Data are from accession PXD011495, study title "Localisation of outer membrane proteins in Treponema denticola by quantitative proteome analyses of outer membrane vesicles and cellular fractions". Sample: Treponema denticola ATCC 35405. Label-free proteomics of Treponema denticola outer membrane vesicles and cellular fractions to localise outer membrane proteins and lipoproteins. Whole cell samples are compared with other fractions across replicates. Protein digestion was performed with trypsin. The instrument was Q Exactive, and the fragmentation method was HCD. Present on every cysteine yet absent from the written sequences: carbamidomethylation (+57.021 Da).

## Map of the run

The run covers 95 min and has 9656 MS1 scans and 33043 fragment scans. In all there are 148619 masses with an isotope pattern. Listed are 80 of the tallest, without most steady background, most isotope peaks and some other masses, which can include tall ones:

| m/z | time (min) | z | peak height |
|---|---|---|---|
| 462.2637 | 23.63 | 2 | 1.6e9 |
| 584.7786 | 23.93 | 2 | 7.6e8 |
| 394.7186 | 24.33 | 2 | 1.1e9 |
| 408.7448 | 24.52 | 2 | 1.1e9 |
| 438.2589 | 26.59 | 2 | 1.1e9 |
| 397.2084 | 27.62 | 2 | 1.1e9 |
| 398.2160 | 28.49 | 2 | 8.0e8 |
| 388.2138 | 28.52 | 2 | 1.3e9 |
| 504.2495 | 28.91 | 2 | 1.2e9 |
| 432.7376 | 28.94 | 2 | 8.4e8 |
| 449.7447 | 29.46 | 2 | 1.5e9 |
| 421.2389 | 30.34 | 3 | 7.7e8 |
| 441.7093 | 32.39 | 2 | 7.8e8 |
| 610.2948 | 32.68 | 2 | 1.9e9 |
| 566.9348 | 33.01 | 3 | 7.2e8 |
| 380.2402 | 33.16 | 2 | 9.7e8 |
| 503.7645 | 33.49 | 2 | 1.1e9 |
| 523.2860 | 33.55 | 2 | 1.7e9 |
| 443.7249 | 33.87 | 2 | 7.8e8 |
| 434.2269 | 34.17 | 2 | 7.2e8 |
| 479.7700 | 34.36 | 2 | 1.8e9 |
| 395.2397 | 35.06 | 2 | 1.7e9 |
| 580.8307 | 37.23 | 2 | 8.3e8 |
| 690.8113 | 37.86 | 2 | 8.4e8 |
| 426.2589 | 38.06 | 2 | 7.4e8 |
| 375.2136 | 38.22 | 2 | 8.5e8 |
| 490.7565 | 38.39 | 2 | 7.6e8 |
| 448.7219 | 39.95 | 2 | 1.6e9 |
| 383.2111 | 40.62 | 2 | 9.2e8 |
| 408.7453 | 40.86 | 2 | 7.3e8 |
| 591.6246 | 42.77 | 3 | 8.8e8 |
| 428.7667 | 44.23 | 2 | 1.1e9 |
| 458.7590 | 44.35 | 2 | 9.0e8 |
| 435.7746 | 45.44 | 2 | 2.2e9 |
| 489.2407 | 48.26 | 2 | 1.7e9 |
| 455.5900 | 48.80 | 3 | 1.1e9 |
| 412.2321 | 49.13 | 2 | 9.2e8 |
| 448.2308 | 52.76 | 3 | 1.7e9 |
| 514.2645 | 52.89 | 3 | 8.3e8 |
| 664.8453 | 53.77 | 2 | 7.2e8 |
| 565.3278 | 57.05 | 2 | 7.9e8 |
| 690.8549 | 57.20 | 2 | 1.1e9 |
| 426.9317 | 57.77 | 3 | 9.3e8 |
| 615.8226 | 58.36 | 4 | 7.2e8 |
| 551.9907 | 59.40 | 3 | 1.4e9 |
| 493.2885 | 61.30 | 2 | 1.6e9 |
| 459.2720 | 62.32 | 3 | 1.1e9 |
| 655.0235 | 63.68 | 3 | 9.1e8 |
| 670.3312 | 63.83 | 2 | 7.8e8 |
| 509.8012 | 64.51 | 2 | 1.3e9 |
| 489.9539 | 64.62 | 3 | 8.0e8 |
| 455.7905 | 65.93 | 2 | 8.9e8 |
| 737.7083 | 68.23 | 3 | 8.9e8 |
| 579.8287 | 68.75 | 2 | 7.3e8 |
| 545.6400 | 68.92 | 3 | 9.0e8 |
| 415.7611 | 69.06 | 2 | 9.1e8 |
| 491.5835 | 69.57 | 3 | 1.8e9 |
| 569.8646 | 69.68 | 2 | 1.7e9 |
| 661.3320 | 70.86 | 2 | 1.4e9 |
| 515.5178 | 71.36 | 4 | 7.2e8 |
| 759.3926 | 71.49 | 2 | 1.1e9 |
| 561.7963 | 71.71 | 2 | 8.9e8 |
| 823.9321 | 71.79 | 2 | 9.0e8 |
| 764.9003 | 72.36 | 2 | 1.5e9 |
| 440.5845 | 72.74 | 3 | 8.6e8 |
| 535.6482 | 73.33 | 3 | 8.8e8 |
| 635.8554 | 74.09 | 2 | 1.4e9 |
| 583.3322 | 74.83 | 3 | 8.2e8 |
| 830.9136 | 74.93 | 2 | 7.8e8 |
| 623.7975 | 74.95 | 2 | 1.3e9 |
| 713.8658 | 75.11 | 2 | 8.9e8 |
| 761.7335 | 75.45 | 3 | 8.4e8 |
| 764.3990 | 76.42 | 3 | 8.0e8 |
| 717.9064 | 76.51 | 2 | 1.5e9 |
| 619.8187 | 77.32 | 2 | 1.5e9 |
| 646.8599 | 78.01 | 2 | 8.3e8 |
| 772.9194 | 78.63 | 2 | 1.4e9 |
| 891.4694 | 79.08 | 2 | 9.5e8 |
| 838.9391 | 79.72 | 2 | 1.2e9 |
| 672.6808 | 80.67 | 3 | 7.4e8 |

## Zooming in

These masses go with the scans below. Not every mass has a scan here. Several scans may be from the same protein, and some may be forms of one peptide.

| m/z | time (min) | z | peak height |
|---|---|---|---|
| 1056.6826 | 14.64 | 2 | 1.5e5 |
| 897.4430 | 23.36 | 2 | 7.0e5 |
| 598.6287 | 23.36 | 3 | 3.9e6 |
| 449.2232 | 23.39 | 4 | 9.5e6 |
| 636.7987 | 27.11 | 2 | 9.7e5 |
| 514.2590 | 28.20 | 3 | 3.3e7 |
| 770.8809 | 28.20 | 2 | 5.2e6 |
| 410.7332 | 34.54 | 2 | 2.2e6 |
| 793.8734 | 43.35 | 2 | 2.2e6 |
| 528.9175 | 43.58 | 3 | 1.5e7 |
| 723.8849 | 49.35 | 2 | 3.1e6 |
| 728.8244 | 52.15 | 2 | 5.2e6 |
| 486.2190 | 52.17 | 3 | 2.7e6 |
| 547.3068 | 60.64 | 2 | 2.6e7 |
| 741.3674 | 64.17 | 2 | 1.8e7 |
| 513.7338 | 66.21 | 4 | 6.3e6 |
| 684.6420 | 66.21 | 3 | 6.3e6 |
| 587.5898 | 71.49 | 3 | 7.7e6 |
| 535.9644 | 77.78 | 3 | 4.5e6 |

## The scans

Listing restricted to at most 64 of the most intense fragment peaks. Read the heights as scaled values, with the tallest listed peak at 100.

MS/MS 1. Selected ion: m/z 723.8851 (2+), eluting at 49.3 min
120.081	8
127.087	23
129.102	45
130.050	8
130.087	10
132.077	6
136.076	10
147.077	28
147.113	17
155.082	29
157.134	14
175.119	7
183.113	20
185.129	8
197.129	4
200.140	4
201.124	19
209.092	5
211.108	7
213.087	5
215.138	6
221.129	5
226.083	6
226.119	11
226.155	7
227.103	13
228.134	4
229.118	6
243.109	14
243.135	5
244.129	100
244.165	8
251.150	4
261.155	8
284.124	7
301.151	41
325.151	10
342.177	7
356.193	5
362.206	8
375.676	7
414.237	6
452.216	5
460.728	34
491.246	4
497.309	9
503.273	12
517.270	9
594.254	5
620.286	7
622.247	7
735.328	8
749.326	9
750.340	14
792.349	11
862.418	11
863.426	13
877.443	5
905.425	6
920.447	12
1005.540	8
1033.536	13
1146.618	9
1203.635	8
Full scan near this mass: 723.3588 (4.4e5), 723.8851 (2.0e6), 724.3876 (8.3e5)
Assignments: nothing assigned
Matches: unassigned

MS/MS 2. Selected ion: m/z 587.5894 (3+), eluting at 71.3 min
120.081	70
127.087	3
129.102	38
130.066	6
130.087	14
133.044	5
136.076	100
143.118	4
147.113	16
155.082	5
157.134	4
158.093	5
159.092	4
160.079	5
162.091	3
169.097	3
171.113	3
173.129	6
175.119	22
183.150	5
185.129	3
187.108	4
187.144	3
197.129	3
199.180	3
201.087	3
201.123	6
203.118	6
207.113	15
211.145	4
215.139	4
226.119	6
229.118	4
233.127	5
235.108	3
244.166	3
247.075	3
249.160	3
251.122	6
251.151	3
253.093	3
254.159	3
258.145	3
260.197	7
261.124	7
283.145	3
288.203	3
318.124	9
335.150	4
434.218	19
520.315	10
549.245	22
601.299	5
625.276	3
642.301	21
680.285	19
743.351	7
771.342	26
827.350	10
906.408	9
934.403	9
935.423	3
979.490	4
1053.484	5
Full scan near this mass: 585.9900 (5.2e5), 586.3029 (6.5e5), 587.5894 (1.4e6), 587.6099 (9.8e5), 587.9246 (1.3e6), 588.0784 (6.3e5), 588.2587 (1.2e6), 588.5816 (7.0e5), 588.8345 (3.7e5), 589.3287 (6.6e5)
Assignments:
175.119	y1+
335.150	y2+
434.218	y3+
549.245	y4+
680.285	y5+
827.350	y6+
254.159	b2+
642.301	b5+
771.342	b6+
934.403	b7+
158.093	y1-NH3+
318.124	y2-NH3+
625.276	b5-NH3+
743.351	a6+
906.408	a7+
247.075	internal-MD
120.081	imm F
133.044	imm C(cam)
136.076	imm Y
159.092	imm W
Matches:
* RPSWDEYFMDVCR, 0.99

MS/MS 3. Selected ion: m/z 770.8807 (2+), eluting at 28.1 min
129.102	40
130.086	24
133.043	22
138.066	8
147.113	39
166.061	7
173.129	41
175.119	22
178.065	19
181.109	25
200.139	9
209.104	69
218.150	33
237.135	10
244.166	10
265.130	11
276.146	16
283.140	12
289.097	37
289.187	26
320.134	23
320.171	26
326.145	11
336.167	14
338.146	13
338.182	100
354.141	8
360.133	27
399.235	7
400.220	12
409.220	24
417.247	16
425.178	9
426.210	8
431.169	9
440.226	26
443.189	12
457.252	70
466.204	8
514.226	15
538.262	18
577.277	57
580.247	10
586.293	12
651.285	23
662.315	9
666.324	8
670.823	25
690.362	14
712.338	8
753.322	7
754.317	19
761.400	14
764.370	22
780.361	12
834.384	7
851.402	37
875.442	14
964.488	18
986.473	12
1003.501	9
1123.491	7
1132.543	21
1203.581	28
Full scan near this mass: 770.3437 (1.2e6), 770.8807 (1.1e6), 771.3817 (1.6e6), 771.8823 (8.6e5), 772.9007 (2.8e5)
Assignments:
147.113	y1+
218.150	y2+
289.187	y3+
417.247	y4+
577.277	y5+
690.362	y6+
761.400	y7+
875.442	y8+
1003.501	y9+
1132.543	y10+
1203.581	y11+
670.823	y12++
338.182	b3+
409.220	b4+
538.262	b5+
666.324	b6+
780.361	b7+
851.402	b8+
964.488	b9+
662.315	b12++
129.102	y1-H2O+
130.086	y1-NH3+
200.139	y2-H2O+
399.235	y4-H2O+
400.220	y4-NH3+
986.473	y9-NH3+
320.171	b3-H2O+
834.384	b8-NH3+
173.129	a2+
181.109	internal-HA-CO
209.104	internal-HA
237.135	internal-VH
289.097	internal-CQ
320.134	internal-HAE-H2O
338.146	internal-HAE
360.133	internal-CQA
431.169	internal-CQAA
443.189	internal-AEQN
466.204	internal-HAEQ
133.043	imm C(cam)
Matches:
* TVHAEQNAICQAAK, 0.99

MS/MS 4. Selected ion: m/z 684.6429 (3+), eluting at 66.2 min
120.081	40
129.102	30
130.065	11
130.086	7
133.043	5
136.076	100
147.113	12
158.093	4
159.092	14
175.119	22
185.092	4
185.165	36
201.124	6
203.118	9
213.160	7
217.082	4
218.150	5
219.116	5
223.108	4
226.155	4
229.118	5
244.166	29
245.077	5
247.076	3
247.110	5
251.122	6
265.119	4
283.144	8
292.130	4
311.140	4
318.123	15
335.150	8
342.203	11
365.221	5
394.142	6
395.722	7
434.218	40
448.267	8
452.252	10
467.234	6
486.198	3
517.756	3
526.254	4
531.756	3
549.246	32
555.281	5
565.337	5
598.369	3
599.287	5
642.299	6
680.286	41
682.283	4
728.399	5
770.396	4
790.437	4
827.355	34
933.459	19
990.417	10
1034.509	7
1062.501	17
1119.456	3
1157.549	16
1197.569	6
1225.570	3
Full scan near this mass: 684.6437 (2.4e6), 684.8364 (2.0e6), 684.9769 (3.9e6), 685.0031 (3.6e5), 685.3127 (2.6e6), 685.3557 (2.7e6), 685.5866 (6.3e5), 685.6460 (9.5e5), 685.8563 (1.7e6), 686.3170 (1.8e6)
Relative to scan 2, the neutral mass is about 291.16 Da heavier. Shared peaks include scan 2's y1+, y2+, y3+, y4+, y5+ and y6+. Shifted by that mass: scan 2's b5+ to 933.459 (b7+ here), b6+ to 1062.501 (b8+ here), b7+ to 1225.570 (b9+ here).
Assignments:
175.119	y1+
335.150	y2+
434.218	y3+
549.246	y4+
680.286	y5+
827.355	y6+
990.417	y7+
1119.456	y8+
448.267	b3+
933.459	b7+
467.234	b7++
1062.501	b8+
531.756	b8++
1225.570	b9+
158.093	y1-NH3+
318.123	y2-NH3+
1034.509	a8+
1197.569	a9+
185.092	internal-PS
217.082	internal-DE-CO
245.077	internal-DE
247.076	internal-MD
283.144	internal-YF-CO
311.140	internal-YF
394.142	internal-FMD
486.198	internal-PSWD
120.081	imm F
133.043	imm C(cam)
136.076	imm Y
159.092	imm W
Matches:
* YKRPSWDEYFMDVCR, 0.99
Looks chimeric with: VIGDEQYLSFAK (2+, m/z 685.35): y1+ 147.113, b2+ 213.160, y2+ 218.150, y3+ 365.221, y4+ 452.252, y5+ 565.337, y6+ 728.399, y10+ 1157.549

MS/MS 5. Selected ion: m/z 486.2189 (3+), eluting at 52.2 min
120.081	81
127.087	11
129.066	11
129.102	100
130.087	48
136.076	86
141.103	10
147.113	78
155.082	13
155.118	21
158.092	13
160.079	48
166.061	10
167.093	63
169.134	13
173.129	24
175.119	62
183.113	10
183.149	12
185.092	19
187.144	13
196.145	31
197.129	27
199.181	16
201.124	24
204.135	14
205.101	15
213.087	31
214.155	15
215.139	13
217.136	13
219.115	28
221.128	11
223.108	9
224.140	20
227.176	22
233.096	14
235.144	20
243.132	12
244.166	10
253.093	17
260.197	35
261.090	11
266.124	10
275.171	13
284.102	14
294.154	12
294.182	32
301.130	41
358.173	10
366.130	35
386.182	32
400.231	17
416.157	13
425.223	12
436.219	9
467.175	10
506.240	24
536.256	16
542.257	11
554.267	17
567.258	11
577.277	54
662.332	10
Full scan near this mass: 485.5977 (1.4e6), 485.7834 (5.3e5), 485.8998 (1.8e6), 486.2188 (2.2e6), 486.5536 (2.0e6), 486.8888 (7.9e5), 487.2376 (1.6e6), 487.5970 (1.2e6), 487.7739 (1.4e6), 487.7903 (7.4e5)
Assignments:
147.113	y1+
294.182	y2+
425.223	y3+
554.267	y4+
301.130	b2+
416.157	b3+
129.102	y1-H2O+
130.087	y1-NH3+
536.256	y4-H2O+
120.081	imm F
136.076	imm Y
Matches:
* YHDSADTIEMFK, 0.99

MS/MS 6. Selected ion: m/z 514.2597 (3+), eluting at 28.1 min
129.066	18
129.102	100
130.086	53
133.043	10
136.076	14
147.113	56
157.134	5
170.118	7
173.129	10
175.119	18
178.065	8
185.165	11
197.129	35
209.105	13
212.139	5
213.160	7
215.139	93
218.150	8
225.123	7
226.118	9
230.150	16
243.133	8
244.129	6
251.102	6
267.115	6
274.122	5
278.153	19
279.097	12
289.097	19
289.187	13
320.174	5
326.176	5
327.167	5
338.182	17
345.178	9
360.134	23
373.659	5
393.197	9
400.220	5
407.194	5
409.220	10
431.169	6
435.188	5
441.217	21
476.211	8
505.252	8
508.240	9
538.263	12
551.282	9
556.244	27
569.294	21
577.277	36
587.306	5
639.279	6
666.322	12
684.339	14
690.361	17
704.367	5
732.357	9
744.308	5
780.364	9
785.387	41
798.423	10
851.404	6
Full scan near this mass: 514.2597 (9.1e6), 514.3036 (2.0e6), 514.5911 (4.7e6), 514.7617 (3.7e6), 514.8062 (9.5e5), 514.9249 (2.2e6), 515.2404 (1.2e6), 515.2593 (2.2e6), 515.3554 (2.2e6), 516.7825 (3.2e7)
Same neutral mass as scan 3, at another charge and at about the same time. The peaks in common include that scan's b6+, b7+, b8+, y1+, y2+, y3+, y5+ and y6+.
Assignments:
147.113	y1+
218.150	y2+
289.187	y3+
577.277	y5+
690.361	y6+
338.182	b3+
409.220	b4+
538.263	b5+
666.322	b6+
780.364	b7+
851.404	b8+
129.102	y1-H2O+
130.086	y1-NH3+
400.220	y4-NH3+
320.174	b3-H2O+
173.129	a2+
360.134	internal-CQA
431.169	internal-CQAA
133.043	imm C(cam)
Matches:
* TVHAEQNAICQAAK, 0.90

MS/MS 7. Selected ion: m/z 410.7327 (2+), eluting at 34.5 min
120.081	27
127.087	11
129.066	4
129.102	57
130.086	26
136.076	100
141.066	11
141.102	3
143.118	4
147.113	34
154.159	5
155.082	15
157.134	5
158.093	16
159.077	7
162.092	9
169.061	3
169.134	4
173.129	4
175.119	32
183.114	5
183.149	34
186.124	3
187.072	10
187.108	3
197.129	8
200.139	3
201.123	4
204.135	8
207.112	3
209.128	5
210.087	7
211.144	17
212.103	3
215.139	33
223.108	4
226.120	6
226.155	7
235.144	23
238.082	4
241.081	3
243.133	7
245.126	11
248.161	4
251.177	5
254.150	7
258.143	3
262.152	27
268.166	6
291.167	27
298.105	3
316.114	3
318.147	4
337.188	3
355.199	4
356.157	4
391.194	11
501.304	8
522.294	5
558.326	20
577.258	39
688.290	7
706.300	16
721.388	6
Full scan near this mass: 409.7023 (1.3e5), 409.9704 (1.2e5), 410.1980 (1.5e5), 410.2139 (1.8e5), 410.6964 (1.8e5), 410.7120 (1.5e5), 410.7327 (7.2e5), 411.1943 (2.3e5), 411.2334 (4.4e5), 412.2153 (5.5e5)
Assignments:
147.113	y1+
204.135	y2+
291.167	y3+
501.304	y5+
558.326	y6+
721.388	y7+
129.102	y1-H2O+
130.086	y1-NH3+
186.124	y2-H2O+
187.108	y2-NH3+
245.126	b2-H2O+
235.144	a2+
258.143	internal-LSG
268.166	internal-GPL
318.147	internal-YGP
355.199	internal-GPLS
136.076	imm Y
Matches:
* VYGPLSGK, 0.99

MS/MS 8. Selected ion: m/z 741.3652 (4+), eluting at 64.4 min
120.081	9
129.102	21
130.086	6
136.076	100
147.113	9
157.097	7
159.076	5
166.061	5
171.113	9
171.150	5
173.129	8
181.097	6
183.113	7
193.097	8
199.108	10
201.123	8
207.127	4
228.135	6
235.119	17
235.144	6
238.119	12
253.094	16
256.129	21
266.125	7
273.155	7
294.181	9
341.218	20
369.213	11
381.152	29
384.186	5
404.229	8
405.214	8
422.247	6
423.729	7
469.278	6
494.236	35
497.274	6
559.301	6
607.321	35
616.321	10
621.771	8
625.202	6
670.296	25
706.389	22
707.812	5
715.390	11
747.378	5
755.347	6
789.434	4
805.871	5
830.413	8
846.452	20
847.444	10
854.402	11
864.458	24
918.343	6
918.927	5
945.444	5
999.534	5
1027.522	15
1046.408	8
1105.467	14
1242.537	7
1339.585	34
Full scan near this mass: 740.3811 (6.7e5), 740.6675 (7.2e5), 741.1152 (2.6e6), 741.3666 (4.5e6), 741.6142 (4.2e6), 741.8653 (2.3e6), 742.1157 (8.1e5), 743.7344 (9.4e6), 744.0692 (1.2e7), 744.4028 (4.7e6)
Assignments:
147.113	y1+
294.181	y2+
559.301	y4+
616.321	y5+
715.390	y6+
830.413	y7+
945.444	y8+
1105.467	y9+
1242.537	y10+
621.771	y10++
1339.585	y11+
670.296	y11++
755.347	y13++
805.871	y14++
854.402	y15++
253.094	b2+
381.152	b3+
494.236	b4+
607.321	b5+
706.389	b6+
864.458	b8+
1027.522	b9+
129.102	y1-H2O+
130.086	y1-NH3+
404.229	y3-H2O+
405.214	y3-NH3+
789.434	b7-H2O+
846.452	b8-H2O+
423.729	b8-H2O++
999.534	a9+
157.097	internal-VG
159.076	internal-TG
171.113	internal-GL
173.129	internal-VT-CO
181.097	internal-PT-H2O
183.113	internal-VT-H2O
199.108	internal-PT
201.123	internal-VT
228.135	internal-VGA
235.119	internal-PH
238.119	internal-PTG-H2O
256.129	internal-PTG
266.125	internal-HQ
369.213	internal-PTGL
625.202	internal-PHCDD
120.081	imm F
136.076	imm Y
Matches:
* DHQILVTGYVGAPTGLPHCDDVGHQFK picked at isotope +1, 0.99

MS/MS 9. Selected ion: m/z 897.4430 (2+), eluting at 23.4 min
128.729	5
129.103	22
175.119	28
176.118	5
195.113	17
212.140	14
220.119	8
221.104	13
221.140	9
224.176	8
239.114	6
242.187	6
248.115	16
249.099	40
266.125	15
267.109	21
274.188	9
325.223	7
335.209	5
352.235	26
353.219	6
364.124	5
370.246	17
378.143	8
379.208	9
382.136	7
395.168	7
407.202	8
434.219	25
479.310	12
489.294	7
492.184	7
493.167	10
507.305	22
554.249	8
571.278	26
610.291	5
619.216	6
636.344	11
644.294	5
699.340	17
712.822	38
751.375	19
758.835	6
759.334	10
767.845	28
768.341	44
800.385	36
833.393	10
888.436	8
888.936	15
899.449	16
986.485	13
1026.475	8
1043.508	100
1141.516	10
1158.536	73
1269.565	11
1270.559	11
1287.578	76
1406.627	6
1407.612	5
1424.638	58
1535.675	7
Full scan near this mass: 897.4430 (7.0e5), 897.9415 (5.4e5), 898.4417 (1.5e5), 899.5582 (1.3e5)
Assignments:
175.119	y1+
274.188	y2+
434.219	y3+
571.278	y4+
699.340	y5+
800.385	y6+
899.449	y7+
986.485	y8+
1043.508	y9+
1158.536	y10+
1287.578	y11+
644.294	y11++
1424.638	y12+
712.822	y12++
833.393	y14++
242.187	b2+
370.246	b3+
507.305	b4+
636.344	b5+
751.375	b6+
554.249	y4-NH3+
1026.475	y9-NH3+
1141.516	y10-NH3+
1269.565	y11-H2O+
1270.559	y11-NH3+
1406.627	y12-H2O+
1407.612	y12-NH3+
1535.675	y13-NH3+
767.845	y13-H2O++
768.341	y13-NH3++
224.176	b2-H2O+
352.235	b3-H2O+
353.219	b3-NH3+
489.294	b4-H2O+
479.310	a4+
888.436	p-H2O++
888.936	p-NH3++
239.114	internal-HE-CO
249.099	internal-HE-H2O
266.125	internal-QH
267.109	internal-HE
364.124	internal-HED-H2O
379.208	internal-LQH
382.136	internal-HED
395.168	internal-QHE
Matches:
* KLQHEDGSVTQHCVR, 0.99

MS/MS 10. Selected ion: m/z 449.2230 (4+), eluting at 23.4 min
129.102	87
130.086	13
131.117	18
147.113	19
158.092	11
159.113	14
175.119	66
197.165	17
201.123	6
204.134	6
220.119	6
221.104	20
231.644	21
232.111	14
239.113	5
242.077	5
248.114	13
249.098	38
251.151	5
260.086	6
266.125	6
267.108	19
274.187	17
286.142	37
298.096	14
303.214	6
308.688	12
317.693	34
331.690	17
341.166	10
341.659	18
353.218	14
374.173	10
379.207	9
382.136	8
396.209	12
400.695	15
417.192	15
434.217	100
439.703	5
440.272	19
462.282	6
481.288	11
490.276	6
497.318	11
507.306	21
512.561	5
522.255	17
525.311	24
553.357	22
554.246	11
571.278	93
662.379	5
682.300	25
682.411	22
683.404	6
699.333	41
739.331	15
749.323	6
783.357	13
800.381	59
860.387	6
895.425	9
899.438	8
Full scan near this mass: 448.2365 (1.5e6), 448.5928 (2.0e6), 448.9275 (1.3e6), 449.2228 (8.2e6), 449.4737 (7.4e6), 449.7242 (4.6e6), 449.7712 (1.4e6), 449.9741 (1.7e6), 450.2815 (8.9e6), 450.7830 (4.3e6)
The same neutral mass as scan 9, at another charge and at about the same time. The peaks in common include that scan's b4+, y1+, y2+, y3+, y4+, y5+ and y6+.
Assignments:
175.119	y1+
274.187	y2+
434.217	y3+
571.278	y4+
286.142	y4++
699.333	y5+
800.381	y6+
400.695	y6++
522.255	y9++
507.306	b4+
895.425	b8+
158.092	y1-NH3+
417.192	y3-NH3+
554.246	y4-NH3+
341.659	y5-NH3++
783.357	y6-NH3+
353.218	b3-NH3+
490.276	b4-NH3+
439.703	b8-NH3++
201.123	internal-VT
239.113	internal-HE-CO
242.077	internal-DGS-H2O
249.098	internal-HE-H2O
260.086	internal-DGS
266.125	internal-QH
267.108	internal-HE
298.096	internal-HC
379.207	internal-LQH
382.136	internal-HED
Matches:
* KLQHEDGSVTQHCVR, 0.99

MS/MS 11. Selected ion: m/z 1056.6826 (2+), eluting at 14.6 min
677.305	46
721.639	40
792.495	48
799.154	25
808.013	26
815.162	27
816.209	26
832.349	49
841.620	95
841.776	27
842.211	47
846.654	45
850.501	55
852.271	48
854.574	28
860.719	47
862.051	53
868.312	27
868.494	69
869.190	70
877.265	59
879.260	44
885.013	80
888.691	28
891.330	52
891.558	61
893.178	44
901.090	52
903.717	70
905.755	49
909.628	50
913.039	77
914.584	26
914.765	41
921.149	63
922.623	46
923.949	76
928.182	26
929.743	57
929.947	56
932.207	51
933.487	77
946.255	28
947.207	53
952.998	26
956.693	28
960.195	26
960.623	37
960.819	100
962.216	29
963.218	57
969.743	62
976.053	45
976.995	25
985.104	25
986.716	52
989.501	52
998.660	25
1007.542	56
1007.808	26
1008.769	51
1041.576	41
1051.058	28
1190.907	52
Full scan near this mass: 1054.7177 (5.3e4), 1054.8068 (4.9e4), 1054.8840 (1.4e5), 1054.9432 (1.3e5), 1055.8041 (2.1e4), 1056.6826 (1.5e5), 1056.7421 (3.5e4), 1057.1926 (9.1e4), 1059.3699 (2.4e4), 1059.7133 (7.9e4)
Assignments: nothing assigned
Matches: no confident match

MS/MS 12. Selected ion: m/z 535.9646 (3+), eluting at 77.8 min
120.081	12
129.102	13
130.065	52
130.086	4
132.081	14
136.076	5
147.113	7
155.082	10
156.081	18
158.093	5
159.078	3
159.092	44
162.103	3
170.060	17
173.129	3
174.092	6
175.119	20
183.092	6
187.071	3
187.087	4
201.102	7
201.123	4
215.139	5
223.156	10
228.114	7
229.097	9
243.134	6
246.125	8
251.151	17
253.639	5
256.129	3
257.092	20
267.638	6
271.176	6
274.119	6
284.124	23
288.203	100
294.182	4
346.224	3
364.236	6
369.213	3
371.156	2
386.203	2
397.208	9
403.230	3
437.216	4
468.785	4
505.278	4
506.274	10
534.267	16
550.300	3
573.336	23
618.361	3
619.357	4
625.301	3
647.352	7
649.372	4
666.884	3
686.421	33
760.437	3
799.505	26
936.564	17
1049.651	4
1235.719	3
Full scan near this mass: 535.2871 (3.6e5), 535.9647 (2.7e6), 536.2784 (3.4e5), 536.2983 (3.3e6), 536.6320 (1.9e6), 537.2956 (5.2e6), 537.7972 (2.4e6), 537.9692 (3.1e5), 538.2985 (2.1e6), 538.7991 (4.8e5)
Assignments:
175.119	y1+
288.203	y2+
403.230	y3+
573.336	y5+
686.421	y6+
799.505	y7+
936.564	y8+
468.785	y8++
1049.651	y9+
1235.719	y11+
618.361	y11++
666.884	y12++
274.119	b2+
158.093	y1-NH3+
271.176	y2-NH3+
386.203	y3-NH3+
246.125	a2+
155.082	internal-PG
159.078	internal-GE-CO
187.071	internal-GE
215.139	internal-EL-CO
223.156	internal-LH-CO
243.134	internal-EL
251.151	internal-LH
284.124	internal-PGE
364.236	internal-LHL
371.156	internal-SPGE
397.208	internal-PGEL
437.216	internal-GELH
534.267	internal-PGELH
647.352	internal-PGELHL
159.092	imm W
Matches:
* WSPGELHLLGLDLR, 0.99

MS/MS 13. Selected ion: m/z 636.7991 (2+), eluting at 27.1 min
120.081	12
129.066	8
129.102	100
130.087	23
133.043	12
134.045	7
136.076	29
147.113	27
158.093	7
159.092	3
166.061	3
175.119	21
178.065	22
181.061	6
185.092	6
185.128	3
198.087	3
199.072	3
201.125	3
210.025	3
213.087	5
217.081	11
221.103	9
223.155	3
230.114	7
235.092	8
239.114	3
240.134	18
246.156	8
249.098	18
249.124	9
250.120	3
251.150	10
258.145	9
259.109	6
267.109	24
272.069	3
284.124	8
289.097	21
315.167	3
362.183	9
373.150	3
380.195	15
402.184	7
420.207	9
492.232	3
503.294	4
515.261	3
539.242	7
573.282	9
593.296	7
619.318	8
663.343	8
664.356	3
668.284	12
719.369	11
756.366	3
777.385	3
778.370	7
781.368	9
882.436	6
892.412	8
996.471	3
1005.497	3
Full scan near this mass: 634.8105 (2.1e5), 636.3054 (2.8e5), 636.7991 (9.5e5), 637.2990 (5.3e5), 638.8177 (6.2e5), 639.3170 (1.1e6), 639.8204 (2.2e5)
Assignments:
134.045	y1+
235.092	y2+
492.232	y4+
289.097	b2+
402.184	b3+
539.242	b4+
668.284	b5+
781.368	b6+
217.081	y2-H2O+
272.069	b2-NH3+
133.043	a1+
Matches:
* CQIHELKETD, 0.95

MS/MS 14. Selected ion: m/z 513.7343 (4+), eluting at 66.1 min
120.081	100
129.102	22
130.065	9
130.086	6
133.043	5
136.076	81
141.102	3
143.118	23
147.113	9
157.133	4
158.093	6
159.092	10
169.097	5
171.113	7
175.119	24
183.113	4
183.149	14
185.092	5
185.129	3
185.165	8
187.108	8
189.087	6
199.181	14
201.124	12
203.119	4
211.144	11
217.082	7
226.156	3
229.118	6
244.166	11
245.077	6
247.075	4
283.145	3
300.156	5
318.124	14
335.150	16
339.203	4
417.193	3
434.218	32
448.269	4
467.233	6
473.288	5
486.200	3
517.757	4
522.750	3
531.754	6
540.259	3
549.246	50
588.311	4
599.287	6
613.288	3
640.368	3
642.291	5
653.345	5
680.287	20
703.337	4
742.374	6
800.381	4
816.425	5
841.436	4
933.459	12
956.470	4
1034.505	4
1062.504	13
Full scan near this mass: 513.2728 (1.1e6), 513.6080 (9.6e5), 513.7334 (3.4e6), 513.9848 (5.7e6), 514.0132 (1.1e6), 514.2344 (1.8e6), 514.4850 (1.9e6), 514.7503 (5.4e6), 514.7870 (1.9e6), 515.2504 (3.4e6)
Same neutral mass as scan 4, in a different charge state and at about the same time. Shared peaks include scan 4's b7++, b8+, b8++, y1+, y2+, y3+, y4+ and y5+.
Assignments:
175.119	y1+
335.150	y2+
434.218	y3+
549.246	y4+
680.287	y5+
448.269	b3+
933.459	b7+
467.233	b7++
1062.504	b8+
531.754	b8++
613.288	b9++
158.093	y1-NH3+
318.124	y2-NH3+
417.193	y3-NH3+
522.750	b8-H2O++
1034.505	a8+
185.092	internal-PS
217.082	internal-DE-CO
245.077	internal-DE
247.075	internal-MD
486.200	internal-PSWD
120.081	imm F
133.043	imm C(cam)
136.076	imm Y
159.092	imm W
Matches:
* YKRPSWDEYFMDVCR, 0.99

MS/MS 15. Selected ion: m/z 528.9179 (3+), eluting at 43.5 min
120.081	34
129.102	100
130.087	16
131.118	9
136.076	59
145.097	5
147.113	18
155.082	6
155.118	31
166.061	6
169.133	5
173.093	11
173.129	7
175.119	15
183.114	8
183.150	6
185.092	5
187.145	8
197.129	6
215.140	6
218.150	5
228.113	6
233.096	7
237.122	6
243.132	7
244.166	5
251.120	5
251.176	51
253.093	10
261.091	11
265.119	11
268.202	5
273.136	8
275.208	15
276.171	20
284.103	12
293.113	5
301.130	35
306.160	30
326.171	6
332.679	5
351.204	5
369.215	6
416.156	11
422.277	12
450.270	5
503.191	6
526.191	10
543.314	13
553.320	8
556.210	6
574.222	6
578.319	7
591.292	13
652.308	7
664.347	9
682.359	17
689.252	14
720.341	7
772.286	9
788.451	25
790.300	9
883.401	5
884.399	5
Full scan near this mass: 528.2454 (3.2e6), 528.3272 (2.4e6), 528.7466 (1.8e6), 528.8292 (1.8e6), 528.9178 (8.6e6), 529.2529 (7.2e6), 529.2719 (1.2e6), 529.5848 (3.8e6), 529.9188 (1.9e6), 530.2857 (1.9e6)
Compared with scan 5, the neutral mass is about 128.10 Da heavier. The peaks in common include scan 5's b2+, b3+ and y1+. Moved by the same mass: scan 5's y2+ to 422.277 (y3+ here), y3+ to 553.320 (y4+ here), y4+ to 682.359 (y5+ here).
Assignments:
147.113	y1+
275.208	y2+
422.277	y3+
553.320	y4+
682.359	y5+
301.130	b2+
416.156	b3+
503.191	b4+
574.222	b5+
689.252	b6+
790.300	b7+
129.102	y1-H2O+
130.087	y1-NH3+
664.347	y5-H2O+
332.679	y5-H2O++
556.210	b5-H2O+
772.286	b7-H2O+
273.136	a2+
120.081	imm F
136.076	imm Y
Matches:
* YHDSADTIEMFKK, 0.99

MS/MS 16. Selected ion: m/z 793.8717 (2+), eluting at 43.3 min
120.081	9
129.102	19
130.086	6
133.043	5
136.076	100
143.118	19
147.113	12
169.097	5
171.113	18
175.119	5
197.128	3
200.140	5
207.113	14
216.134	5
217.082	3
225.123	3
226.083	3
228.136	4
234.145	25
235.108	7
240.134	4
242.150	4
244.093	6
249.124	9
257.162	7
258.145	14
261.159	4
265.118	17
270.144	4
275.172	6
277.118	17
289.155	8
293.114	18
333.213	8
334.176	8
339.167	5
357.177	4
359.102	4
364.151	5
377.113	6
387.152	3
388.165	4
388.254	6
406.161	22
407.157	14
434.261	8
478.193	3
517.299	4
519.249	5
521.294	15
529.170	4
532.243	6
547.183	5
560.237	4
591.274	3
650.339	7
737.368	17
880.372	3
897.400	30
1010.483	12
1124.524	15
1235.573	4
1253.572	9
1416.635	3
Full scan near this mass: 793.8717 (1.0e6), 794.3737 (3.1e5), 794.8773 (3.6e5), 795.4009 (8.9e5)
Assignments:
147.113	y1+
234.145	y2+
333.213	y3+
434.261	y4+
521.294	y5+
650.339	y6+
737.368	y7+
897.400	y8+
1010.483	y9+
1124.524	y10+
1253.572	y11+
1416.635	y12+
171.113	b2+
334.176	b3+
129.102	y1-H2O+
130.086	y1-NH3+
216.134	y2-H2O+
880.372	y8-NH3+
560.237	b5-NH3+
143.118	a2+
200.140	internal-NL-CO
207.113	internal-AY-CO
217.082	internal-SE
226.083	internal-EN-H2O
228.136	internal-NL
235.108	internal-AY
244.093	internal-EN
265.118	internal-YE-CO
293.114	internal-YE
339.167	internal-ENL-H2O
357.177	internal-ENL
359.102	internal-CSE-H2O
364.151	internal-AYE
377.113	internal-CSE
388.165	internal-NLC
407.157	internal-YEN
478.193	internal-AYEN
133.043	imm C(cam)
136.076	imm Y
Matches:
* VAYENLCSESTVSK, 0.99

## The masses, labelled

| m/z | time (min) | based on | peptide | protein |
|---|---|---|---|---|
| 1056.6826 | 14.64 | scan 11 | unknown | - |
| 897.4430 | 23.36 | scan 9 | KLQHEDGSVTQHCVR | Deoxycytidylate deaminase, putative (Q73KM4) |
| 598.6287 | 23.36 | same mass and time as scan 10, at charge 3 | KLQHEDGSVTQHCVR | Deoxycytidylate deaminase, putative (Q73KM4) |
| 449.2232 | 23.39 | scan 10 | KLQHEDGSVTQHCVR | Deoxycytidylate deaminase, putative (Q73KM4) |
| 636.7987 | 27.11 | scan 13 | CQIHELKETD | DNA-damage-inducible protein J (Q73PQ9) |
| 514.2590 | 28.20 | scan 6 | TVHAEQNAICQAAK | Deoxycytidylate deaminase, putative (Q73KM4) |
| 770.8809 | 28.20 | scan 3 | TVHAEQNAICQAAK | Deoxycytidylate deaminase, putative (Q73KM4) |
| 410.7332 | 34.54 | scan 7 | VYGPLSGK | rnc |
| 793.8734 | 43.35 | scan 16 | VAYENLCSESTVSK | rnc |
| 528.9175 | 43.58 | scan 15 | YHDSADTIEMFKK | Deoxycytidylate deaminase, putative (Q73KM4) |
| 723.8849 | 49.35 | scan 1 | unknown | - |
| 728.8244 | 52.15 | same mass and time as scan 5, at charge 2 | YHDSADTIEMFK | Deoxycytidylate deaminase, putative (Q73KM4) |
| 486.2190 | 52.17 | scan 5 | YHDSADTIEMFK | Deoxycytidylate deaminase, putative (Q73KM4) |
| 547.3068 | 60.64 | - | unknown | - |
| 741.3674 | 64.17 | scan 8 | DHQILVTGYVGAPTGLPHCDDVGHQFK picked at isotope +1 | Deoxycytidylate deaminase, putative (Q73KM4) |
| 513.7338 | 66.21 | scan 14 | YKRPSWDEYFMDVCR | Deoxycytidylate deaminase, putative (Q73KM4) |
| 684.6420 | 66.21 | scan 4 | YKRPSWDEYFMDVCR | Deoxycytidylate deaminase, putative (Q73KM4) |
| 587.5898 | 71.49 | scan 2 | RPSWDEYFMDVCR | Deoxycytidylate deaminase, putative (Q73KM4) |
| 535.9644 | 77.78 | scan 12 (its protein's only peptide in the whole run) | WSPGELHLLGLDLR | PHP domain protein (Q73JF7) (rests on one peptide) |

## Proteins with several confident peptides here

- Scans 2, 3, 4, 5, 6, 8, 9, 10, 14 and 15: 7 peptides of Deoxycytidylate deaminase, putative (TDE_2193, Q73KM4). These scans cover residues 8-22, 42-97 and 135-147 of its 165 residues.
- Scans 7 and 16: 2 peptides of Ribonuclease 3 (rnc, Q73NX5). These scans cover residues 214-221 and 233-246 of its 246 residues.